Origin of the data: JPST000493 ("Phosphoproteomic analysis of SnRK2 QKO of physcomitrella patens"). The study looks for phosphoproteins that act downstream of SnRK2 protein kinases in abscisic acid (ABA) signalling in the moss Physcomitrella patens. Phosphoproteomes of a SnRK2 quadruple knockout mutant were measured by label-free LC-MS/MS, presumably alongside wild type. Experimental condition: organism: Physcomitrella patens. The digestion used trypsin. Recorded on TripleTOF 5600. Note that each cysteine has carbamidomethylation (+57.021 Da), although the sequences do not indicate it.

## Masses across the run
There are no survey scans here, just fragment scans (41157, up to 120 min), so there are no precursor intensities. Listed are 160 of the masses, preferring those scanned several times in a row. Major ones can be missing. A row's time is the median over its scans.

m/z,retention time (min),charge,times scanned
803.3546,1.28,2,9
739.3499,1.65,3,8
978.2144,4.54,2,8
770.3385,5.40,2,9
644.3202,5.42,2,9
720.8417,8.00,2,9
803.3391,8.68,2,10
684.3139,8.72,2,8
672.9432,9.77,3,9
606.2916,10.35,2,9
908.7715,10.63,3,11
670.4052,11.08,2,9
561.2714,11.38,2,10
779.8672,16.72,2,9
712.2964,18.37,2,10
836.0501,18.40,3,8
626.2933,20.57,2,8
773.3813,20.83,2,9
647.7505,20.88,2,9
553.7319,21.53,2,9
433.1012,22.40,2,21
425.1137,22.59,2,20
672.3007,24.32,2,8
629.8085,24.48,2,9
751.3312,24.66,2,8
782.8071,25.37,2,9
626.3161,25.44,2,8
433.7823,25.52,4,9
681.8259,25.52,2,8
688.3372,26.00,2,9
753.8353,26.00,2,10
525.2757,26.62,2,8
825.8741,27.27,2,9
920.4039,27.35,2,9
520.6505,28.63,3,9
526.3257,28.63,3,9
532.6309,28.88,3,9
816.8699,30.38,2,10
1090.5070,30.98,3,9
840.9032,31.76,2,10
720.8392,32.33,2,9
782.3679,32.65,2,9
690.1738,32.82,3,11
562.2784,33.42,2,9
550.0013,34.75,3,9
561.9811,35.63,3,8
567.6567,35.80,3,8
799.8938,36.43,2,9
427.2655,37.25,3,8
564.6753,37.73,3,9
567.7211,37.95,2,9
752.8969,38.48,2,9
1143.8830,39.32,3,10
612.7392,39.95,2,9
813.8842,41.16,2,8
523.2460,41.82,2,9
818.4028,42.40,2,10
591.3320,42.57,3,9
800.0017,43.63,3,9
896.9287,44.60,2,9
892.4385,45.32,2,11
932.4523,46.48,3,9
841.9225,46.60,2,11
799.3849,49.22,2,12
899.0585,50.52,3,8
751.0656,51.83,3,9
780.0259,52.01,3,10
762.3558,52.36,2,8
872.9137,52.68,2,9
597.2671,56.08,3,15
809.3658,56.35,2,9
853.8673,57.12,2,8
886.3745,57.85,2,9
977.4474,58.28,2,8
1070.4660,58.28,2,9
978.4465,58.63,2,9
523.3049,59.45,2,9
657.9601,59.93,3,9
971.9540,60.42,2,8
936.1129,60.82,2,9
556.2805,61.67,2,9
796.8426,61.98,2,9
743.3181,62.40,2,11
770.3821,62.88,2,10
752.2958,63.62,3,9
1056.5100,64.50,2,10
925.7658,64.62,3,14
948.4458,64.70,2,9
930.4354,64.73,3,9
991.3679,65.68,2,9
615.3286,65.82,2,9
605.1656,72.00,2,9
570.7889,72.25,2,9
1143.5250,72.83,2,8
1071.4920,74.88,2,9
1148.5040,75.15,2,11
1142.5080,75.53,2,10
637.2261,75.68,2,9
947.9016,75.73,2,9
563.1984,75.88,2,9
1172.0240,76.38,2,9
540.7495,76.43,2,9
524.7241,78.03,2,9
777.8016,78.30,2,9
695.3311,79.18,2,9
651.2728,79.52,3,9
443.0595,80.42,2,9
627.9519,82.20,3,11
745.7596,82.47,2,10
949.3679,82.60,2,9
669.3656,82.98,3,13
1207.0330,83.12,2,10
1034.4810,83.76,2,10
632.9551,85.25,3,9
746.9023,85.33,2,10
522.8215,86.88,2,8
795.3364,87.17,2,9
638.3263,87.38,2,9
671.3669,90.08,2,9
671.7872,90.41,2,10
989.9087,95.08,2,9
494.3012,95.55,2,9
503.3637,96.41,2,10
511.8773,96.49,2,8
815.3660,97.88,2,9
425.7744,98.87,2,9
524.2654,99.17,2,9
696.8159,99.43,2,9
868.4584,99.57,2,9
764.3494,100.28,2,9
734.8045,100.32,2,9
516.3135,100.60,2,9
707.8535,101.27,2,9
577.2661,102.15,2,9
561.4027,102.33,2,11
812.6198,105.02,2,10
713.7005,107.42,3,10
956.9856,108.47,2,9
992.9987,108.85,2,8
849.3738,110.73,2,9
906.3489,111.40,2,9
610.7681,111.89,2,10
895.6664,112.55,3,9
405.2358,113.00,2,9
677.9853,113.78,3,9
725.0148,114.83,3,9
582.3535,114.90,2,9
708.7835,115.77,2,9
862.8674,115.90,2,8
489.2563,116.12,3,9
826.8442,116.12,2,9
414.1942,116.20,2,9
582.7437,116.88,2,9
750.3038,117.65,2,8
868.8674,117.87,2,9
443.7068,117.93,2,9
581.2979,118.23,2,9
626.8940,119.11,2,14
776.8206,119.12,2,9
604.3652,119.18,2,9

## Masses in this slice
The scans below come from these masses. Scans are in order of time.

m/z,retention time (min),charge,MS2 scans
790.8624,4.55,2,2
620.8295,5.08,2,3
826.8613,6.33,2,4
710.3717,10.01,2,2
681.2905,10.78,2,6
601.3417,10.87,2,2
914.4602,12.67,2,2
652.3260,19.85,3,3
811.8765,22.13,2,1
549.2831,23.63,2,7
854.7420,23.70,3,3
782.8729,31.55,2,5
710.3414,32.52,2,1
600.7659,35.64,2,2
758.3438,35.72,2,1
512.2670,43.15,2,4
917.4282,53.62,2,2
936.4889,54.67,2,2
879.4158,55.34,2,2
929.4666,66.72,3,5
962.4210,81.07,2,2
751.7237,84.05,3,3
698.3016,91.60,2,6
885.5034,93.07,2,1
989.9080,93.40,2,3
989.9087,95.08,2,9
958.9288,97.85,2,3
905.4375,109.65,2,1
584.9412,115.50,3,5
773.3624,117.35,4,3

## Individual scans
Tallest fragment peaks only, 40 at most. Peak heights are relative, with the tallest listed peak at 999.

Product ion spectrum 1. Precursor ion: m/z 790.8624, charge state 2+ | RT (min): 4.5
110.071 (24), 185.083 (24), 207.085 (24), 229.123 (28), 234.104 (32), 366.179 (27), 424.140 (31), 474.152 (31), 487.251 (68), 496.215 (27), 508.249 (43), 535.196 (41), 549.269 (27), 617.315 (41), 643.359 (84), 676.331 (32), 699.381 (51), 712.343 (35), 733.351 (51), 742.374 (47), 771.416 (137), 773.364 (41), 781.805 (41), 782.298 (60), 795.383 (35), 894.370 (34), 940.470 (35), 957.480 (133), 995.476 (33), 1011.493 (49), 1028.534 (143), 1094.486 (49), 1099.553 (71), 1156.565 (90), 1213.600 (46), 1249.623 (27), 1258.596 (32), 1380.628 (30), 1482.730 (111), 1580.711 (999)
Interpretation: TVS(ph)GGAAWQRPGVTN (55%) or T(ph)VSGGAAWQRPGVTN (45%)
The peaks do not settle the modification site.
Assignments, taking the likeliest candidate: y2 at 234.10; y5 at 487.25; b6-H2O at 535.20; y6 at 643.36; b8-H3PO4 at 712.34; y7 at 771.42; y8-NH3 at 940.47; y8 at 957.48; y9-NH3 at 1011.49; y9 at 1028.53; b10 at 1094.49; y10 at 1099.55; y11 at 1156.57; y12 at 1213.60; b13-H3PO4 at 1249.62; y13 at 1380.63; precursor at 1580.71

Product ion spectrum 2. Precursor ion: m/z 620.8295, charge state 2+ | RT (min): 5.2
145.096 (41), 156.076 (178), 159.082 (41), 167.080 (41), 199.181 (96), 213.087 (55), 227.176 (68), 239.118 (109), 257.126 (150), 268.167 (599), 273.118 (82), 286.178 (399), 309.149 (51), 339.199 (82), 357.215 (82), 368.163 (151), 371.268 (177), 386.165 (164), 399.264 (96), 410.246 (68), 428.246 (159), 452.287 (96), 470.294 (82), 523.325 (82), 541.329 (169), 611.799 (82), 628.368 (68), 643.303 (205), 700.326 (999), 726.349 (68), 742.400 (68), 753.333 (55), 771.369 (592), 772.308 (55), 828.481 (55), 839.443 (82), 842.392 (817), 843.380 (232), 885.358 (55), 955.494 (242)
Interpretation: ATLIAAGGSIETH (99%)
Assignments: a2 at 145.10; y1 at 156.08; internal LI-CO at 199.18; internal LI at 227.18; y2-H2O at 239.12; y2 at 257.13; b3-H2O at 268.17; internal AGGS at 273.12; b3 at 286.18; y3-H2O at 368.16; y3 at 386.17; b4 at 399.26; b5-H2O at 452.29; b5 at 470.29; b6-H2O at 523.33; b6 at 541.33; y6 at 643.30; y7 at 700.33; b9 at 742.40; y8 at 771.37; y9 at 842.39; y10 at 955.49

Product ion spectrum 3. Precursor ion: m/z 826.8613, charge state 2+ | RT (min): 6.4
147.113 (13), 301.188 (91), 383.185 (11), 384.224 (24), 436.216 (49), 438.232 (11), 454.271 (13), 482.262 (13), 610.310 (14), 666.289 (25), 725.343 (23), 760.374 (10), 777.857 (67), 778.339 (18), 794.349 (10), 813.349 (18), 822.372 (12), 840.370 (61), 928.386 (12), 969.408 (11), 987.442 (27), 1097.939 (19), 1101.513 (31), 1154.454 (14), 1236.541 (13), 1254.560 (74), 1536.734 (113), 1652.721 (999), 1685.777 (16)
Interpretation: PPSTVQDDFPST(ph)PGK (85%) or PPSTVQDDFPS(ph)TPGK (10%)
The peaks do not settle the modification site.
Assignments, taking the likeliest candidate: y1 at 147.11; y3 at 301.19; b4 at 383.19; y4-H3PO4 at 384.22; b5 at 482.26; b6 at 610.31; y6 at 666.29; b7 at 725.34; y14²⁺ at 778.34; y7 at 813.35; b8-H2O at 822.37; b8 at 840.37; y8 at 928.39; b9 at 987.44; y10-NH3 at 1154.45; b12-H3PO4 at 1254.56; precursor at 1652.72

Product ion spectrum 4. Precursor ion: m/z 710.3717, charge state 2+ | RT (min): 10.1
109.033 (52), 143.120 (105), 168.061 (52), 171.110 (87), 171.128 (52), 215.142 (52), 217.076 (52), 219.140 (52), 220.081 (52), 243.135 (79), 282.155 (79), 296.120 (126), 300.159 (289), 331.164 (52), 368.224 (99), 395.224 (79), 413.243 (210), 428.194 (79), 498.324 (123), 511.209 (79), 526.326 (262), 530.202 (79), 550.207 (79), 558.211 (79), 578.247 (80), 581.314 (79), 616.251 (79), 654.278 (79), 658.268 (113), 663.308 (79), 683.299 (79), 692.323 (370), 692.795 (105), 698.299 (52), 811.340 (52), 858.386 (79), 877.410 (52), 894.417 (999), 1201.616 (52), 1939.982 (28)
Interpretation: GLELIPSENFTSL (85%)
Assignments: a2 at 143.12; b2 at 171.11; internal LE-CO at 215.14; internal LE at 243.14; b3 at 300.16; b4-H2O at 395.22; b4 at 413.24; b5 at 526.33; y6-H2O at 692.32; y8-NH3 at 877.41; y8 at 894.42; b11 at 1201.62

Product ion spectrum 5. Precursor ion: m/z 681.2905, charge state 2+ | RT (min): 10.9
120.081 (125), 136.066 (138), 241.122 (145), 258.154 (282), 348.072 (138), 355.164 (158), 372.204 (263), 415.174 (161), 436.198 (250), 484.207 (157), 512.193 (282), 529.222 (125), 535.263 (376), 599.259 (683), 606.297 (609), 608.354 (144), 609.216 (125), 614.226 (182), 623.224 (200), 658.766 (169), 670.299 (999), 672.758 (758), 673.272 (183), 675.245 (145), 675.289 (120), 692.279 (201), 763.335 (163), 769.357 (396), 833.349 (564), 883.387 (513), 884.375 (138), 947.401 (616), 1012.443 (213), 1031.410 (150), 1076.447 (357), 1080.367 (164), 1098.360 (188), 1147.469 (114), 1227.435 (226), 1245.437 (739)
Interpretation: N(deam)GLENYAYNM(ox)R (98%)
Assignments: y2-CH4SO at 258.15; y3 at 436.20; b5-NH3 at 512.19; b5 at 529.22; y4-CH4SO at 535.26; y4 at 599.26; y5-CH4SO at 606.30; y5 at 670.30; b6 at 692.28; b7 at 763.34; y6-CH4SO at 769.36; y6 at 833.35; y7 at 947.40; y8-CH4SO at 1012.44; y8 at 1076.45

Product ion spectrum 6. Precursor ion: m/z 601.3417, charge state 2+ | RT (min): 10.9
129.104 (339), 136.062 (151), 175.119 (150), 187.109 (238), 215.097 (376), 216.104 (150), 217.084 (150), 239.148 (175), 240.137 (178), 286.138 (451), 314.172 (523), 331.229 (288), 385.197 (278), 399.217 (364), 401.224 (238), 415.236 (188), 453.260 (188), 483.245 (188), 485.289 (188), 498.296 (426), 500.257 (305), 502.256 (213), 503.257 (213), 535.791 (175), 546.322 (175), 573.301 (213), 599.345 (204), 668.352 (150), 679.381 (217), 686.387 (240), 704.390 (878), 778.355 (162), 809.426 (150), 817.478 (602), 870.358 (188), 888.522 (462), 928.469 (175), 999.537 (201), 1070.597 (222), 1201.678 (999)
Interpretation: VDVALTGSQKAL (99%)
Assignments: a2 at 187.11; internal DVA at 286.14; b3 at 314.17; y3 at 331.23; y10-H2O²⁺ at 485.29; b5 at 498.30; b11²⁺ at 535.79; y5 at 546.32; b6 at 599.35; y7-H2O at 686.39; y7 at 704.39; y8 at 817.48; y9 at 888.52; b10 at 999.54; b11 at 1070.60; precursor at 1201.68

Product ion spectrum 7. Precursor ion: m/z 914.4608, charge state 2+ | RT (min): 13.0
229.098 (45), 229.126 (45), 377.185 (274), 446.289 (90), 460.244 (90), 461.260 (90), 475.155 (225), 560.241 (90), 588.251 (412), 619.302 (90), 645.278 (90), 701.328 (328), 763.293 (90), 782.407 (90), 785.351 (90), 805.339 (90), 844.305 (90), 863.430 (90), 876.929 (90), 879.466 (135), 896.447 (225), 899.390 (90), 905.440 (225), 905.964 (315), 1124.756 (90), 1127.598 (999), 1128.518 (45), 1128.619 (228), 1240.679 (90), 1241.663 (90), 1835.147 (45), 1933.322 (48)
Interpretation: (pyro)-QPS(ph)VLIPEVALGTPSEK (90%)
Assignments: b4-H3PO4 at 377.19; y4 at 460.24; b4 at 475.16; b5 at 588.25; b6 at 701.33; precursor-H2O²⁺ at 905.44; precursor-NH3²⁺ at 905.96; y11 at 1127.60; y12 at 1240.68

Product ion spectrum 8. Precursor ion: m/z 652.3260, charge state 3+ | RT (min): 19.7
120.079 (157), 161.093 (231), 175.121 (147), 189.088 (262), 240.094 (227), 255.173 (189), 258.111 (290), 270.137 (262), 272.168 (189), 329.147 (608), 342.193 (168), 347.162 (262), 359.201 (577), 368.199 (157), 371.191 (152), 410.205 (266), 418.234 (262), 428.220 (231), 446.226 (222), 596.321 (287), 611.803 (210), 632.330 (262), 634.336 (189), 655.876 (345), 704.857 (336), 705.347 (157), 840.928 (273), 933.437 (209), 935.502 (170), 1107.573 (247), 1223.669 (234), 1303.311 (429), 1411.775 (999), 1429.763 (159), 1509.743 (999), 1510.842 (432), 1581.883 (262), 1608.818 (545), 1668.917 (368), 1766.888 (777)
Interpretation: TSSAVTSVTASLRPAS(ph)PSR (95%)
Assignments: a2 at 161.09; y1 at 175.12; b2 at 189.09; b3-H2O at 258.11; b4-H2O at 329.15; b4 at 347.16; y3 at 359.20; a5 at 418.23; b5-H2O at 428.22; b5 at 446.23; y6-H3PO4 at 596.32; y11²⁺ at 611.80; y13²⁺ at 704.86; y12-H3PO4 at 1223.67; b15-H2O at 1411.78; b15 at 1429.76; y14 at 1509.74; y15-H3PO4 at 1510.84; y16-H3PO4 at 1581.88; y15 at 1608.82; y17-H3PO4 at 1668.92; y17 at 1766.89

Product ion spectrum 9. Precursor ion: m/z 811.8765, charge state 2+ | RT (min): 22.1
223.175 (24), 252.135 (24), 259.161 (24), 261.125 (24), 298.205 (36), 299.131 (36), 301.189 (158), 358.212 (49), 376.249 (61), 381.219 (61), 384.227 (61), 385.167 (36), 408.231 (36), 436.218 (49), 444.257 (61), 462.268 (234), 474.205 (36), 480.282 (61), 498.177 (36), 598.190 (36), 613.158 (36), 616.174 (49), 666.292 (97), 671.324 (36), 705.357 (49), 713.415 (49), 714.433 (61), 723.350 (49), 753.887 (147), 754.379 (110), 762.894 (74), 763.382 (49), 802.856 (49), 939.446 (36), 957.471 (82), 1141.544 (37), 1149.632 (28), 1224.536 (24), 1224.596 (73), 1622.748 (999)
Interpretation: PPSVVQDSFPST(ph)PGK (85%)
Assignments: y3 at 301.19; b4 at 381.22; y4-H3PO4 at 384.23; b5-H2O at 462.27; b5 at 480.28; y6 at 666.29; y12²⁺ at 671.32; b7-H2O at 705.36; precursor-H3PO4²⁺ at 762.89; precursor-H2O²⁺ at 802.86; b9-H2O at 939.45; b9 at 957.47; b11 at 1141.54; y11-H2O at 1224.54; b12-H3PO4 at 1224.60; precursor at 1622.75

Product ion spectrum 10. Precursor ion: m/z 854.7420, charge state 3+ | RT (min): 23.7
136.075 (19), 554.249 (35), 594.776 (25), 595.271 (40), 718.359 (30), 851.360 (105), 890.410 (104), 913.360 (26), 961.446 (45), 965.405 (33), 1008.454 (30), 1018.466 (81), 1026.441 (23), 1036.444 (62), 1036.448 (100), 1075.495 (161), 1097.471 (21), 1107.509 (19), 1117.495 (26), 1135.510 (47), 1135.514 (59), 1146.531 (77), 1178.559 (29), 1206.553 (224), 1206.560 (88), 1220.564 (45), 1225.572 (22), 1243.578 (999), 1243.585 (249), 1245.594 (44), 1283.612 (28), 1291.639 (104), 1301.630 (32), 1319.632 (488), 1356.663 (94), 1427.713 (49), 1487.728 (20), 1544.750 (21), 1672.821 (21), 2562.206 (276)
Interpretation: GRGGSTGYDNAVALPAGGAGDEEELAK (90%)
Assignments: imm(Y) at 136.08; b13-H2O²⁺ at 594.78; b13-NH3²⁺ at 595.27; y6 at 718.36; b9 at 851.36; y8 at 890.41; y9 at 961.45; b10 at 965.41; a11 at 1008.45; y10 at 1018.47; b11 at 1036.44; y11 at 1075.50; b12-H2O at 1117.50; b12 at 1135.51; y12 at 1146.53; a13 at 1178.56; b13 at 1206.55; y13-H2O at 1225.57; y13 at 1243.58; a14 at 1291.64; b14-H2O at 1301.63; b14 at 1319.63; y14 at 1356.66; y15 at 1427.71; b16 at 1487.73; b17 at 1544.75; b19 at 1672.82; precursor at 2562.21

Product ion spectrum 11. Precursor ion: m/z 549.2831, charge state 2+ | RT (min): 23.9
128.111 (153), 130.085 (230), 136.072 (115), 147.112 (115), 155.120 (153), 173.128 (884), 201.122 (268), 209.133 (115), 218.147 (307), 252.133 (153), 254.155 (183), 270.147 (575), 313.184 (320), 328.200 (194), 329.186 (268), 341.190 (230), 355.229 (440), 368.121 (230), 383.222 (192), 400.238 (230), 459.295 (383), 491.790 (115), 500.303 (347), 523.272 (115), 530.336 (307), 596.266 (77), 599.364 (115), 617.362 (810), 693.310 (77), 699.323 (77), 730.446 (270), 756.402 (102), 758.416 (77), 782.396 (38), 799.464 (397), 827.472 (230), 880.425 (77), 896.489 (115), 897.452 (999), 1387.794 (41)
Interpretation: SIS(ph)ISAIQAK (99%)
Assignments: y1-NH3 at 130.09; y1 at 147.11; a2 at 173.13; b2 at 201.12; y2 at 218.15; b3-H3PO4 at 270.15; y3-H2O at 328.20; y3-NH3 at 329.19; b3 at 368.12; b4-H3PO4 at 383.22; y8-H3PO4²⁺ at 400.24; y4 at 459.30; precursor-H3PO4²⁺ at 500.30; y5 at 530.34; y6 at 617.36; y7 at 730.45; y8-H3PO4 at 799.46; b8 at 880.43; y8 at 897.45

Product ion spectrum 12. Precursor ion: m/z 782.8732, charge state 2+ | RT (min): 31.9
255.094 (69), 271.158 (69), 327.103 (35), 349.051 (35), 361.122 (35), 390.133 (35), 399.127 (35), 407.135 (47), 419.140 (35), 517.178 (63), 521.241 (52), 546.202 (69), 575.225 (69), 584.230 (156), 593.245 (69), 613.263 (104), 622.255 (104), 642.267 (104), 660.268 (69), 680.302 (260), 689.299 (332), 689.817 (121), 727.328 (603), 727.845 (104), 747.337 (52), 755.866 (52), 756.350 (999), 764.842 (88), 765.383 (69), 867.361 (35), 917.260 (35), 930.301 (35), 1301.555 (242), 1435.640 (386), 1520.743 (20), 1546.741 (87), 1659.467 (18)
Interpretation: no confident match

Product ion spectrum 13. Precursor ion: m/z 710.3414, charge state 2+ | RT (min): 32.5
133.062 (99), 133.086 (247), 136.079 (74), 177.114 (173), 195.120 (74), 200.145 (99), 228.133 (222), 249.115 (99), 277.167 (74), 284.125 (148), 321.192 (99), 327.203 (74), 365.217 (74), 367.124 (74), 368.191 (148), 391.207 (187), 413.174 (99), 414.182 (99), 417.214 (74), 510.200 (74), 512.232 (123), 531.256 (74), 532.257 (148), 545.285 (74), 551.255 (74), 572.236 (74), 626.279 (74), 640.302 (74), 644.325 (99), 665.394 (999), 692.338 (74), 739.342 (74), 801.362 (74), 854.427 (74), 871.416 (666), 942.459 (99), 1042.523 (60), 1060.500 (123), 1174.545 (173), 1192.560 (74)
Interpretation: NLYSAPGEEVGGIN (90%)
Assignments: y1 at 133.06; imm(Y) at 136.08; b2 at 228.13; internal PGE at 284.13; internal VGGI at 327.20; b5-H2O at 531.26; y9 at 871.42; y10 at 942.46; b10 at 1060.50; b12 at 1174.55; y12 at 1192.56

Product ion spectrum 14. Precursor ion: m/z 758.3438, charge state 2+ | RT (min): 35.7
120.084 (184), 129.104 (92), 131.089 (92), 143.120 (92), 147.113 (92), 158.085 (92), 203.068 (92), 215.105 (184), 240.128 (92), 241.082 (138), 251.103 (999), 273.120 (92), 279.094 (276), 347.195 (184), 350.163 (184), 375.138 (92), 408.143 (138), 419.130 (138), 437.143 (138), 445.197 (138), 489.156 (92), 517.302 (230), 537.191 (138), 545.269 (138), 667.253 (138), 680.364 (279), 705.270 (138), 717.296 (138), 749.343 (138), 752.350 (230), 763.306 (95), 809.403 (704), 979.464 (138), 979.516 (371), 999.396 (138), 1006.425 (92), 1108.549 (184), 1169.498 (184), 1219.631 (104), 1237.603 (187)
Interpretation: DYEEGLEYGIAEK (99%)
Assignments: y1-H2O at 129.10; y1 at 147.11; a2 at 251.10; b2 at 279.09; y3 at 347.20; b3 at 408.14; y5 at 517.30; b4 at 537.19; y6 at 680.36; precursor-H2O²⁺ at 749.34; y7 at 809.40; y9 at 979.52; b8 at 999.40; y10 at 1108.55; b10 at 1169.50; y11 at 1237.60

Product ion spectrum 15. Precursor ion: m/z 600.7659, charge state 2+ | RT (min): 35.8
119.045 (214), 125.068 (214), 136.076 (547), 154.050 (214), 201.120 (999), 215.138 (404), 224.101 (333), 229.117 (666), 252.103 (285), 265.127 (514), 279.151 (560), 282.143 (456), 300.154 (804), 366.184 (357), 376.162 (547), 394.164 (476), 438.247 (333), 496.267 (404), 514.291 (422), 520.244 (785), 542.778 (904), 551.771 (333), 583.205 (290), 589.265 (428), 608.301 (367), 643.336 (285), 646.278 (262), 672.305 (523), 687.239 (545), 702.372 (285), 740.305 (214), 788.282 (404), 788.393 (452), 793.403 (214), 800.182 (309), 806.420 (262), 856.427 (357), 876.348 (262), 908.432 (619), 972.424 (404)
Interpretation: EVALTS(ph)PGSM(ox)L (65%) or EVALTSPGS(ph)M(ox)L (20%) or EVALTS(ph)P(ox)GSML (10%)
The peaks do not settle the modification site.
Assignments, taking the likeliest candidate: a2 at 201.12; y2-CH4SO at 215.14; b2 at 229.12; b3-H2O at 282.14; b3 at 300.15; b5-H2O at 496.27; b5 at 514.29; y5 at 520.24; precursor-H3PO4²⁺ at 551.77; y6-H3PO4 at 589.27; y6 at 687.24; y7 at 788.28; y9 at 972.42

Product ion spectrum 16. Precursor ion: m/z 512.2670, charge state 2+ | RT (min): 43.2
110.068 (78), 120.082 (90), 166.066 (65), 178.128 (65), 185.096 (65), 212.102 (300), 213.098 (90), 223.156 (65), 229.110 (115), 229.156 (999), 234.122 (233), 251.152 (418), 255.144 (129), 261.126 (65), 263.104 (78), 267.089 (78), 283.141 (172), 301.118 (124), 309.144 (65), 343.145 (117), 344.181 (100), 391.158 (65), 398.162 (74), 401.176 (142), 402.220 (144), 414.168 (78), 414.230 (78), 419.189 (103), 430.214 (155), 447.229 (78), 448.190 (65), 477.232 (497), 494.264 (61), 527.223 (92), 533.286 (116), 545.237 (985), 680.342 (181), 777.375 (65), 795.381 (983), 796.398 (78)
Interpretation: LHPGGAFDPL (70%)
Assignments: imm(H) at 110.07; imm(F) at 120.08; internal PGG at 212.10; a2 at 223.16; y2 at 229.16; b2 at 251.15; internal FD at 263.10; internal PGGA at 283.14; y3 at 344.18; internal PGGAF at 430.21; b6 at 533.29; internal PGGAFD at 545.24; b8-H2O at 777.38; b8 at 795.38

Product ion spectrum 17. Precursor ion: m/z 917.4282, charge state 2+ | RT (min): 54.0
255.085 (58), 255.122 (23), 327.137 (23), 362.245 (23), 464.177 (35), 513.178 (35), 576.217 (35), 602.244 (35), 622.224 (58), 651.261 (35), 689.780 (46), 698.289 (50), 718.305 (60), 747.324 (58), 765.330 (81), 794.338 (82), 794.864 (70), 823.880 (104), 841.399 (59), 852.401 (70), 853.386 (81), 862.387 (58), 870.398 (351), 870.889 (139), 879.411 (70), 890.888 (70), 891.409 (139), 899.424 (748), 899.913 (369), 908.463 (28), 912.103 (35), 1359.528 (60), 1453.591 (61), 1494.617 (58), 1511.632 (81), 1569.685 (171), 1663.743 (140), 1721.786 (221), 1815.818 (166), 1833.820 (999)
Interpretation: unassigned

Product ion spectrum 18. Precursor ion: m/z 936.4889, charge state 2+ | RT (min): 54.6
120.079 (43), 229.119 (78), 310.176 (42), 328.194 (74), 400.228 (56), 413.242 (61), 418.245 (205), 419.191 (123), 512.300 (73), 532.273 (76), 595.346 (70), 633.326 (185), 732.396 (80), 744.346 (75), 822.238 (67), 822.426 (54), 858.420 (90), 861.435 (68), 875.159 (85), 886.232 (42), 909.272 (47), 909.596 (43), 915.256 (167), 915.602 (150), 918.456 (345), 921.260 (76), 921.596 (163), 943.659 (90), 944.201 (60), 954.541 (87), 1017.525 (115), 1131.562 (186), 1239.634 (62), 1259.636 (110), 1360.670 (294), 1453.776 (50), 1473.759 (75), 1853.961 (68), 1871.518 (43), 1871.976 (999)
Interpretation: EVVALTQNVGEVTIEDR (99%)
Assignments: b2 at 229.12; b3-H2O at 310.18; y3 at 419.19; b5 at 512.30; y4 at 532.27; b6-H2O at 595.35; y5 at 633.33; y6 at 732.40; y15²⁺ at 822.43; y7 at 861.44; y8 at 918.46; b9 at 954.54; y9 at 1017.53; y10 at 1131.56; b12 at 1239.63; y11 at 1259.64; y12 at 1360.67; b14 at 1453.78; y13 at 1473.76; precursor at 1871.98

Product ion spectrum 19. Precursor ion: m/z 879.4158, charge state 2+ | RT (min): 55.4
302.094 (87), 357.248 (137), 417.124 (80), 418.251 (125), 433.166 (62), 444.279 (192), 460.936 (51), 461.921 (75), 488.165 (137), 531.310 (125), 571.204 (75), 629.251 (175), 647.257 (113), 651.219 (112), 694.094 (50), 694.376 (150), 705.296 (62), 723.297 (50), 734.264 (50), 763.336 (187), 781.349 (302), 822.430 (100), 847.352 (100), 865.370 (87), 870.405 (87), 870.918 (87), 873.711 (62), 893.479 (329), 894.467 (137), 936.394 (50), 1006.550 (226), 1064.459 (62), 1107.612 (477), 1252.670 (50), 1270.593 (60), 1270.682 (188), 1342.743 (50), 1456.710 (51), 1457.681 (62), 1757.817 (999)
Interpretation: DGEDAYTIAQYSSPLK (99%)
Assignments: b3 at 302.09; y3 at 357.25; b4 at 417.12; y4 at 444.28; b5 at 488.17; y5 at 531.31; b6 at 651.22; y6 at 694.38; b7-H2O at 734.26; y7 at 822.43; b8-H2O at 847.35; b8 at 865.37; precursor-H2O²⁺ at 870.41; precursor-NH3²⁺ at 870.92; y8 at 893.48; b9 at 936.39; y9 at 1006.55; b10 at 1064.46; y10 at 1107.61; y11-H2O at 1252.67; y11 at 1270.68; y13 at 1456.71; precursor at 1757.82

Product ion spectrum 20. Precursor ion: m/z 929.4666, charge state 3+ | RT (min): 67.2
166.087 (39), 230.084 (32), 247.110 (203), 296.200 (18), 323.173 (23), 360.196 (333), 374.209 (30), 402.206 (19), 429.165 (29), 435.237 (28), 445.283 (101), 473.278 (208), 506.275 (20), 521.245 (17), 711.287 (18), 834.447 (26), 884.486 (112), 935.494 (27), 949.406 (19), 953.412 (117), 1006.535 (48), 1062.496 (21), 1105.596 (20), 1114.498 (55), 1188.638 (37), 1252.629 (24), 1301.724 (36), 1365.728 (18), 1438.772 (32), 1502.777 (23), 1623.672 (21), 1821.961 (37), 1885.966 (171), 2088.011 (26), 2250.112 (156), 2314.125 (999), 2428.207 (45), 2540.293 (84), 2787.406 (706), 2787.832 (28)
Interpretation: VM(ox)LLPESDPNATHIM(ox)VATGTGIAPYR (99%)
Assignments: b2 at 247.11; b3 at 360.20; internal M(ox)LL at 374.21; internal PESD at 429.17; y3 at 435.24; a4 at 445.28; b4 at 473.28; y4 at 506.28; internal PNATH at 521.25; y8 at 834.45; y9 at 935.49; y10 at 1006.54; y11 at 1105.60; y12-CH4SO at 1188.64; y12 at 1252.63; y13-CH4SO at 1301.72; y13 at 1365.73; y14-CH4SO at 1438.77; y14 at 1502.78; y18-CH4SO at 1821.96; y18 at 1885.97; y20 at 2088.01; y22-CH4SO at 2250.11; y22 at 2314.13; y24 at 2540.29

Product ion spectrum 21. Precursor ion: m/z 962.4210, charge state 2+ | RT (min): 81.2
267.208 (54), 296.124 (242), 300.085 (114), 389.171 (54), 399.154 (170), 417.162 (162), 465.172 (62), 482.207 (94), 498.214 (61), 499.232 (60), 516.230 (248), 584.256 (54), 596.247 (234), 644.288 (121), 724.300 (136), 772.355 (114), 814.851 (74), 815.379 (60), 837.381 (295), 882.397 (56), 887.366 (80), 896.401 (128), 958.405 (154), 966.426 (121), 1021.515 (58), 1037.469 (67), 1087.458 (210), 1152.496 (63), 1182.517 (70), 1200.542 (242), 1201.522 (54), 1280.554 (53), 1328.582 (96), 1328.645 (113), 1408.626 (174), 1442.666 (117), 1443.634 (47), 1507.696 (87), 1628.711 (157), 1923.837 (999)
Interpretation: DDSVVQQDAELQNWYN (99%)
Assignments: y2 at 296.12; b3-H2O at 300.09; b4-H2O at 399.15; b4 at 417.16; y3-NH3 at 465.17; y3 at 482.21; b5-H2O at 498.21; b5 at 516.23; y4 at 596.25; b6 at 644.29; y5 at 724.30; b7 at 772.36; y6 at 837.38; b8 at 887.37; b9 at 958.41; y7 at 966.43; y8 at 1037.47; b10 at 1087.46; y9 at 1152.50; b11-H2O at 1182.52; b11 at 1200.54; y10 at 1280.55; b12 at 1328.58; y11 at 1408.63; b13 at 1442.67; y12 at 1507.70; b14 at 1628.71; precursor at 1923.84

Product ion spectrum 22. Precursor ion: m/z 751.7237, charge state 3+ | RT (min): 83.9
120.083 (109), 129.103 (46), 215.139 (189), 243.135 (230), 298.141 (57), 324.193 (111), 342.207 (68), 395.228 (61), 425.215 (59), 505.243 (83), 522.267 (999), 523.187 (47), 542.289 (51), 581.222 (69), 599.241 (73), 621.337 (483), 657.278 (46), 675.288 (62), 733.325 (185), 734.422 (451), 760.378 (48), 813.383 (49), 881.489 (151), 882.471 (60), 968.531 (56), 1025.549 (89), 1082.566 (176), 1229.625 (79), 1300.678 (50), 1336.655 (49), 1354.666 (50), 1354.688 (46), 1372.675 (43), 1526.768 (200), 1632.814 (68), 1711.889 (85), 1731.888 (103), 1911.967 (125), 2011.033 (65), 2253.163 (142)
Interpretation: ELVAEGKPEAFGGSFLVPSYR (99%)
Assignments: imm(F) at 120.08; a2 at 215.14; b2 at 243.14; internal PEA at 298.14; b3-H2O at 324.19; b3 at 342.21; b4-H2O at 395.23; y3 at 425.22; y4-NH3 at 505.24; y4 at 522.27; b5 at 542.29; y5 at 621.34; y6 at 734.42; b15²⁺ at 760.38; y7 at 881.49; y8 at 968.53; y9 at 1025.55; y10 at 1082.57; y11 at 1229.63; y12 at 1300.68; b14-H2O at 1354.67; b14 at 1372.68; y14 at 1526.77; b16 at 1632.81; y16 at 1711.89; b17 at 1731.89; y18 at 1911.97; y19 at 2011.03; precursor at 2253.16

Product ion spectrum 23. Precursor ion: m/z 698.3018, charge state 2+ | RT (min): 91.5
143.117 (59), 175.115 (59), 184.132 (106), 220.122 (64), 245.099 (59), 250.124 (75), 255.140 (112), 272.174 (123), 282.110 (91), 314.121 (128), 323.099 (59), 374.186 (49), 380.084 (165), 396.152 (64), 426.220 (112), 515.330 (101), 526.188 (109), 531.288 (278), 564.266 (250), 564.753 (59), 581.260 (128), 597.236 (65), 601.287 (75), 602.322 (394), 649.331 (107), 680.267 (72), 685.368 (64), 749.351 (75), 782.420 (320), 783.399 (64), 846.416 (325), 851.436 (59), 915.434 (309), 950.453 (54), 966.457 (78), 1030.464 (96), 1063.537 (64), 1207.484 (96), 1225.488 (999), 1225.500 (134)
Interpretation: GIPDS(ph)PM(ox)AGTTPR (99%)
Assignments: a2 at 143.12; y2 at 272.17; internal PDS(ph) at 380.08; y5 at 531.29; y11-H3PO4²⁺ at 564.27; y6 at 602.32; y7 at 749.35; y8 at 846.42; y9-H3PO4 at 915.43; y10-H3PO4 at 1030.46; y11-H2O at 1207.48; y11 at 1225.49

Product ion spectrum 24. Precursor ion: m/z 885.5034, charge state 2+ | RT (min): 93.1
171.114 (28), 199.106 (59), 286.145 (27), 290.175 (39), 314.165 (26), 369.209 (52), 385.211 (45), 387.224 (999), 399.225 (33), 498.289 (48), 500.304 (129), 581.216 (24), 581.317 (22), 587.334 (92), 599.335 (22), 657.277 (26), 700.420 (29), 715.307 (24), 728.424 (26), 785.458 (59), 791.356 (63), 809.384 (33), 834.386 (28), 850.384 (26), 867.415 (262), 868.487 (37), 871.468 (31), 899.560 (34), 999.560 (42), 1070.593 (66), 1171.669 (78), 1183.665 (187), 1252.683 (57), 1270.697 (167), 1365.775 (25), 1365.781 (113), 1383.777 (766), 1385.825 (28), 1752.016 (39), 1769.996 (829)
Against scan 6, this peptide measures about 568.32 Da heavier. The peaks in common include that scan's b3, b5, b6, b10 and b11. Shifted by that mass: scan 6's y3 to 899.56 (y9 here), y8 to 1385.83 (y14 here).
Interpretation: VDVALTGSQKALSLPTGL (99%)
Assignments: y2-H2O at 171.11; internal PT at 199.11; y3 at 290.18; b3 at 314.17; y4-H2O at 369.21; b4 at 385.21; y4 at 387.22; internal DVAL at 399.23; b5 at 498.29; y5 at 500.30; y6 at 587.33; b6 at 599.34; y7 at 700.42; b9 at 871.47; y9 at 899.56; b10 at 999.56; b11 at 1070.59; y12 at 1171.67; b12 at 1183.67; b13-H2O at 1252.68; b13 at 1270.70; b14-H2O at 1365.78; b14 at 1383.78; y14 at 1385.83; precursor at 1770.00

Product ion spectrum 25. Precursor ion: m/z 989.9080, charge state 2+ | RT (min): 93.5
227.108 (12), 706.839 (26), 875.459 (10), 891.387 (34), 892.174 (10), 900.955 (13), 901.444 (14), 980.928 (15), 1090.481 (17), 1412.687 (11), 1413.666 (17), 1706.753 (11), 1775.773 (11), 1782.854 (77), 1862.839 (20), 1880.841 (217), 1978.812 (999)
Interpretation: SRPSGGFSDQAPRS(ph)PVS(ph)S (70%) or SRPSGGFSDQAPRS(ph)PVSS(ph) (15%)
The peaks do not settle the modification site.
Assignments, taking the likeliest candidate: b14-H3PO4²⁺ at 706.84; b9 at 891.39; b11 at 1090.48; b14-H3PO4 at 1412.69; b16 at 1706.75; b17-H3PO4 at 1775.77; precursor at 1978.81

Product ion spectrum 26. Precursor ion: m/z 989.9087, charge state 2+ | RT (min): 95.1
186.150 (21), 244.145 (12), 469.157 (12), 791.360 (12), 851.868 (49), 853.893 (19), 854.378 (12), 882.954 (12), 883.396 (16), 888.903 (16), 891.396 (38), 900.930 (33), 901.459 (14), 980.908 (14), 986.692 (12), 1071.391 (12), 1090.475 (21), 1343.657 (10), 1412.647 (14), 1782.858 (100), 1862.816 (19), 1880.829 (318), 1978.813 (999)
Interpretation: SRPSGGFSDQAPRS(ph)PVS(ph)S (60%) or SRPSGGFSDQAPRS(ph)PVSS(ph) (25%)
The peaks do not settle the modification site.
Assignments, taking the likeliest candidate: b2 at 244.15; y7-H3PO4 at 791.36; b16²⁺ at 853.89; b9 at 891.40; precursor-H2O²⁺ at 980.91; y9-NH3 at 1071.39; b11 at 1090.48; b13 at 1343.66; b14-H3PO4 at 1412.65; precursor at 1978.81

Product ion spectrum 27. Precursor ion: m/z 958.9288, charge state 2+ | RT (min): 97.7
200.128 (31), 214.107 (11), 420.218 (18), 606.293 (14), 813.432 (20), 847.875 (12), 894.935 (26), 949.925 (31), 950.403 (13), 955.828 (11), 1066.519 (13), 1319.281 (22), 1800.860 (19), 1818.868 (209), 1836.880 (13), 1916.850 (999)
Interpretation: VAVNESGRPS(ph)SFGETSGR (30%) or VAVNESGRPSS(ph)FGETSGR (25%)
The peaks do not settle the modification site.
Assignments, taking the likeliest candidate: y4 at 420.22; y6 at 606.29; b8 at 813.43; precursor-H2O²⁺ at 949.93; precursor-NH3²⁺ at 950.40; b11-H3PO4 at 1066.52; precursor at 1916.85

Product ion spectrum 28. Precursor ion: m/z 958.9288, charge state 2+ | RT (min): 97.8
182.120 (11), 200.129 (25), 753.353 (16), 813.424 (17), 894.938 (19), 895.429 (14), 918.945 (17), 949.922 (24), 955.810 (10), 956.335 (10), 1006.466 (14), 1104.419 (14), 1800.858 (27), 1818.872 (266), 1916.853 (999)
Interpretation: VAVNESGRPSS(ph)FGETSGR (30%) or VAVNESGRPS(ph)SFGETSGR (25%)
The peaks do not settle the modification site.
Assignments, taking the likeliest candidate: y7 at 753.35; b8 at 813.42; precursor-H2O²⁺ at 949.92; y10-H3PO4 at 1006.47; y10 at 1104.42; precursor at 1916.85

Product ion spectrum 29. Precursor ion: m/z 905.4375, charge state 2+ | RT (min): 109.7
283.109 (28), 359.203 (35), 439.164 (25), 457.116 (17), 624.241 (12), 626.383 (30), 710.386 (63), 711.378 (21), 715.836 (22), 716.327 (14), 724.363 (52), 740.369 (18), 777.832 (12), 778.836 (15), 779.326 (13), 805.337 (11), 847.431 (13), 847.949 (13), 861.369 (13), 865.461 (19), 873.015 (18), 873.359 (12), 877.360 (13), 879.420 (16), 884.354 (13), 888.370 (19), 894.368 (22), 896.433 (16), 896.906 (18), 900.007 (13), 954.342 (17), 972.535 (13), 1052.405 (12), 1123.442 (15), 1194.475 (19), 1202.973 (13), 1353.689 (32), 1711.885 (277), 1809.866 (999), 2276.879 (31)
Interpretation: VAFQEAAVRPSQS(ph)PSR (45%) or VAFQEAAVRPS(ph)QSPSR (15%)
The peaks do not settle the modification site.
Assignments, taking the likeliest candidate: y3 at 359.20; y7-H3PO4 at 740.37; precursor-H2O²⁺ at 896.43; precursor-NH3²⁺ at 896.91; b9 at 972.54; b13-H3PO4 at 1353.69; precursor at 1809.87

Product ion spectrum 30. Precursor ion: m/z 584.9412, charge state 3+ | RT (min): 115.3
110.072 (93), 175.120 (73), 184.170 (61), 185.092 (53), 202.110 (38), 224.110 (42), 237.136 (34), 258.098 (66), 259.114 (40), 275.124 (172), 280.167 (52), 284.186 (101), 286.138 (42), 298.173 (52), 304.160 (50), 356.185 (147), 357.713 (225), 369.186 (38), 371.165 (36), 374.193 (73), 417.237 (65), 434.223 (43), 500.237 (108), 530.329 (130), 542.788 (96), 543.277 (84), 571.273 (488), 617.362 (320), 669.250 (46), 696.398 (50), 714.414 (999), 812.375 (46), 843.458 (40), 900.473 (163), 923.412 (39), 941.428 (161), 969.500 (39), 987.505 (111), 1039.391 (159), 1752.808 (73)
Interpretation: HHVGS(ph)APSGEPSLLER (99%)
Assignments: imm(H) at 110.07; y1 at 175.12; internal PS at 185.09; internal HV at 237.14; b2 at 275.12; b6-H3PO4²⁺ at 286.14; y2 at 304.16; b3-H2O at 356.19; y6²⁺ at 357.71; b3 at 374.19; b5-H3PO4 at 500.24; y4 at 530.33; y10²⁺ at 542.79; b6-H3PO4 at 571.27; y5 at 617.36; b6 at 669.25; y6-H2O at 696.40; y6 at 714.41; b9-H3PO4 at 812.38; y7 at 843.46; y8 at 900.47; b10-H3PO4 at 941.43; y9-H2O at 969.50; y9 at 987.51; b10 at 1039.39; precursor at 1752.81

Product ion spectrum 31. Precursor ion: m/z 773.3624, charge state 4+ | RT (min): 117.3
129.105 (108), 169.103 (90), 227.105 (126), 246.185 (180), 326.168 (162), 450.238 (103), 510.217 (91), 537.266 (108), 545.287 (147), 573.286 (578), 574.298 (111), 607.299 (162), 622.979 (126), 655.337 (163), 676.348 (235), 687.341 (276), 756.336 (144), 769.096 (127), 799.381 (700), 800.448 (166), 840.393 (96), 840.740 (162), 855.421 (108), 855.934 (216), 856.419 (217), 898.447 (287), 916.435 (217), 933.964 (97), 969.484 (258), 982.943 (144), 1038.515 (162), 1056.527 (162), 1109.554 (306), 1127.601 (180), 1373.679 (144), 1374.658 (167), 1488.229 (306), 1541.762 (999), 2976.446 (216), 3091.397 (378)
Interpretation: KEESVPEVASASS(ph)PAPAPM(ox)AEEPKAEEVK (75%) or KEESVPEVASAS(ph)SPAPAPM(ox)AEEPKAEEVK (10%)
The peaks do not settle the modification site.
Assignments, taking the likeliest candidate: y2 at 246.19; internal VPE at 326.17; b5 at 573.29; y12-CH4SO²⁺ at 655.34; y12²⁺ at 687.34; precursor-NH3⁴⁺ at 769.10; b7 at 799.38; y7 at 800.45; y16²⁺ at 855.42; b8 at 898.45; b9 at 969.48; b10-H2O at 1038.52; b10 at 1056.53; b11-H2O at 1109.55; y12 at 1373.68; y14 at 1541.76

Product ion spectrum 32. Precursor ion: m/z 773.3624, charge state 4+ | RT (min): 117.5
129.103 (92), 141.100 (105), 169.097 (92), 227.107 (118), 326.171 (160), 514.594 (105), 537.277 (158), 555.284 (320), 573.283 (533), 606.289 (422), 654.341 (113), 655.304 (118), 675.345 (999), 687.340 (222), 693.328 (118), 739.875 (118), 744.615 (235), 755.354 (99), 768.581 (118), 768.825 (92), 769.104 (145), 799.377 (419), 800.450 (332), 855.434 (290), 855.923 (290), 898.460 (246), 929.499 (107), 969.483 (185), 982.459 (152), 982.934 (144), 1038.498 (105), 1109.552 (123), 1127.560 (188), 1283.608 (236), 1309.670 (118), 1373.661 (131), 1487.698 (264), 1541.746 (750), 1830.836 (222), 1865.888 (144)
Interpretation: KEESVPEVASASS(ph)PAPAPM(ox)AEEPKAEEVK (75%) or KEESVPEVASAS(ph)SPAPAPM(ox)AEEPKAEEVK (15%)
The peaks do not settle the modification site.
Assignments, taking the likeliest candidate: y1-H2O at 129.10; internal PA at 169.10; internal VPE at 326.17; y14³⁺ at 514.59; b5-H2O at 555.28; b5 at 573.28; y18³⁺ at 655.30; y12²⁺ at 687.34; precursor-NH3⁴⁺ at 769.10; b7 at 799.38; y7 at 800.45; y16²⁺ at 855.43; b8 at 898.46; y8 at 929.50; b9 at 969.48; b10-H2O at 1038.50; b11-H2O at 1109.55; b11 at 1127.56; b13-H3PO4 at 1283.61; y12-CH4SO at 1309.67; y12 at 1373.66; y14 at 1541.75; y18-H3PO4 at 1865.89

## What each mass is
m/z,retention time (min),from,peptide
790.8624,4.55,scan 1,TVS(ph)GGAAWQRPGVTN (site uncertain)
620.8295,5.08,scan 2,ATLIAAGGSIETH
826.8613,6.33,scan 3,PPSTVQDDFPST(ph)PGK (site uncertain)
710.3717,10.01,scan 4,GLELIPSENFTSL
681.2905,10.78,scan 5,N(deam)GLENYAYNM(ox)R
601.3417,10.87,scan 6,VDVALTGSQKAL
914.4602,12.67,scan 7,(pyro)-QPS(ph)VLIPEVALGTPSEK
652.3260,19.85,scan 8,TSSAVTSVTASLRPAS(ph)PSR
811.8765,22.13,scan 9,PPSVVQDSFPST(ph)PGK
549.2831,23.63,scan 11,SIS(ph)ISAIQAK
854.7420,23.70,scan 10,GRGGSTGYDNAVALPAGGAGDEEELAK
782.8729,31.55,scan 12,unknown
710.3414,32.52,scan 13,NLYSAPGEEVGGIN
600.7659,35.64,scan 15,EVALTS(ph)PGSM(ox)L (site uncertain)
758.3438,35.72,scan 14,DYEEGLEYGIAEK
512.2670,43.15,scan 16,LHPGGAFDPL (uncertain)
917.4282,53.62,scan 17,unknown
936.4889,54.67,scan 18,EVVALTQNVGEVTIEDR
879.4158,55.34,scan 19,DGEDAYTIAQYSSPLK
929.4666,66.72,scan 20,VM(ox)LLPESDPNATHIM(ox)VATGTGIAPYR
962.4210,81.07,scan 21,DDSVVQQDAELQNWYN
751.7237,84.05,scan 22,ELVAEGKPEAFGGSFLVPSYR
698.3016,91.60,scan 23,GIPDS(ph)PM(ox)AGTTPR
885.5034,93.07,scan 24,VDVALTGSQKALSLPTGL
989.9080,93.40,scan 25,SRPSGGFSDQAPRS(ph)PVS(ph)S (site uncertain)
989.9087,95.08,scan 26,SRPSGGFSDQAPRS(ph)PVS(ph)S (site uncertain)
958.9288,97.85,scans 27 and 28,VAVNESGRPSS(ph)FGETSGR (only a guess)
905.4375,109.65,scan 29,VAFQEAAVRPSQS(ph)PSR (only a guess)
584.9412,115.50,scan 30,HHVGS(ph)APSGEPSLLER
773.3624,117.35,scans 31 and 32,KEESVPEVASASS(ph)PAPAPM(ox)AEEPKAEEVK (site uncertain)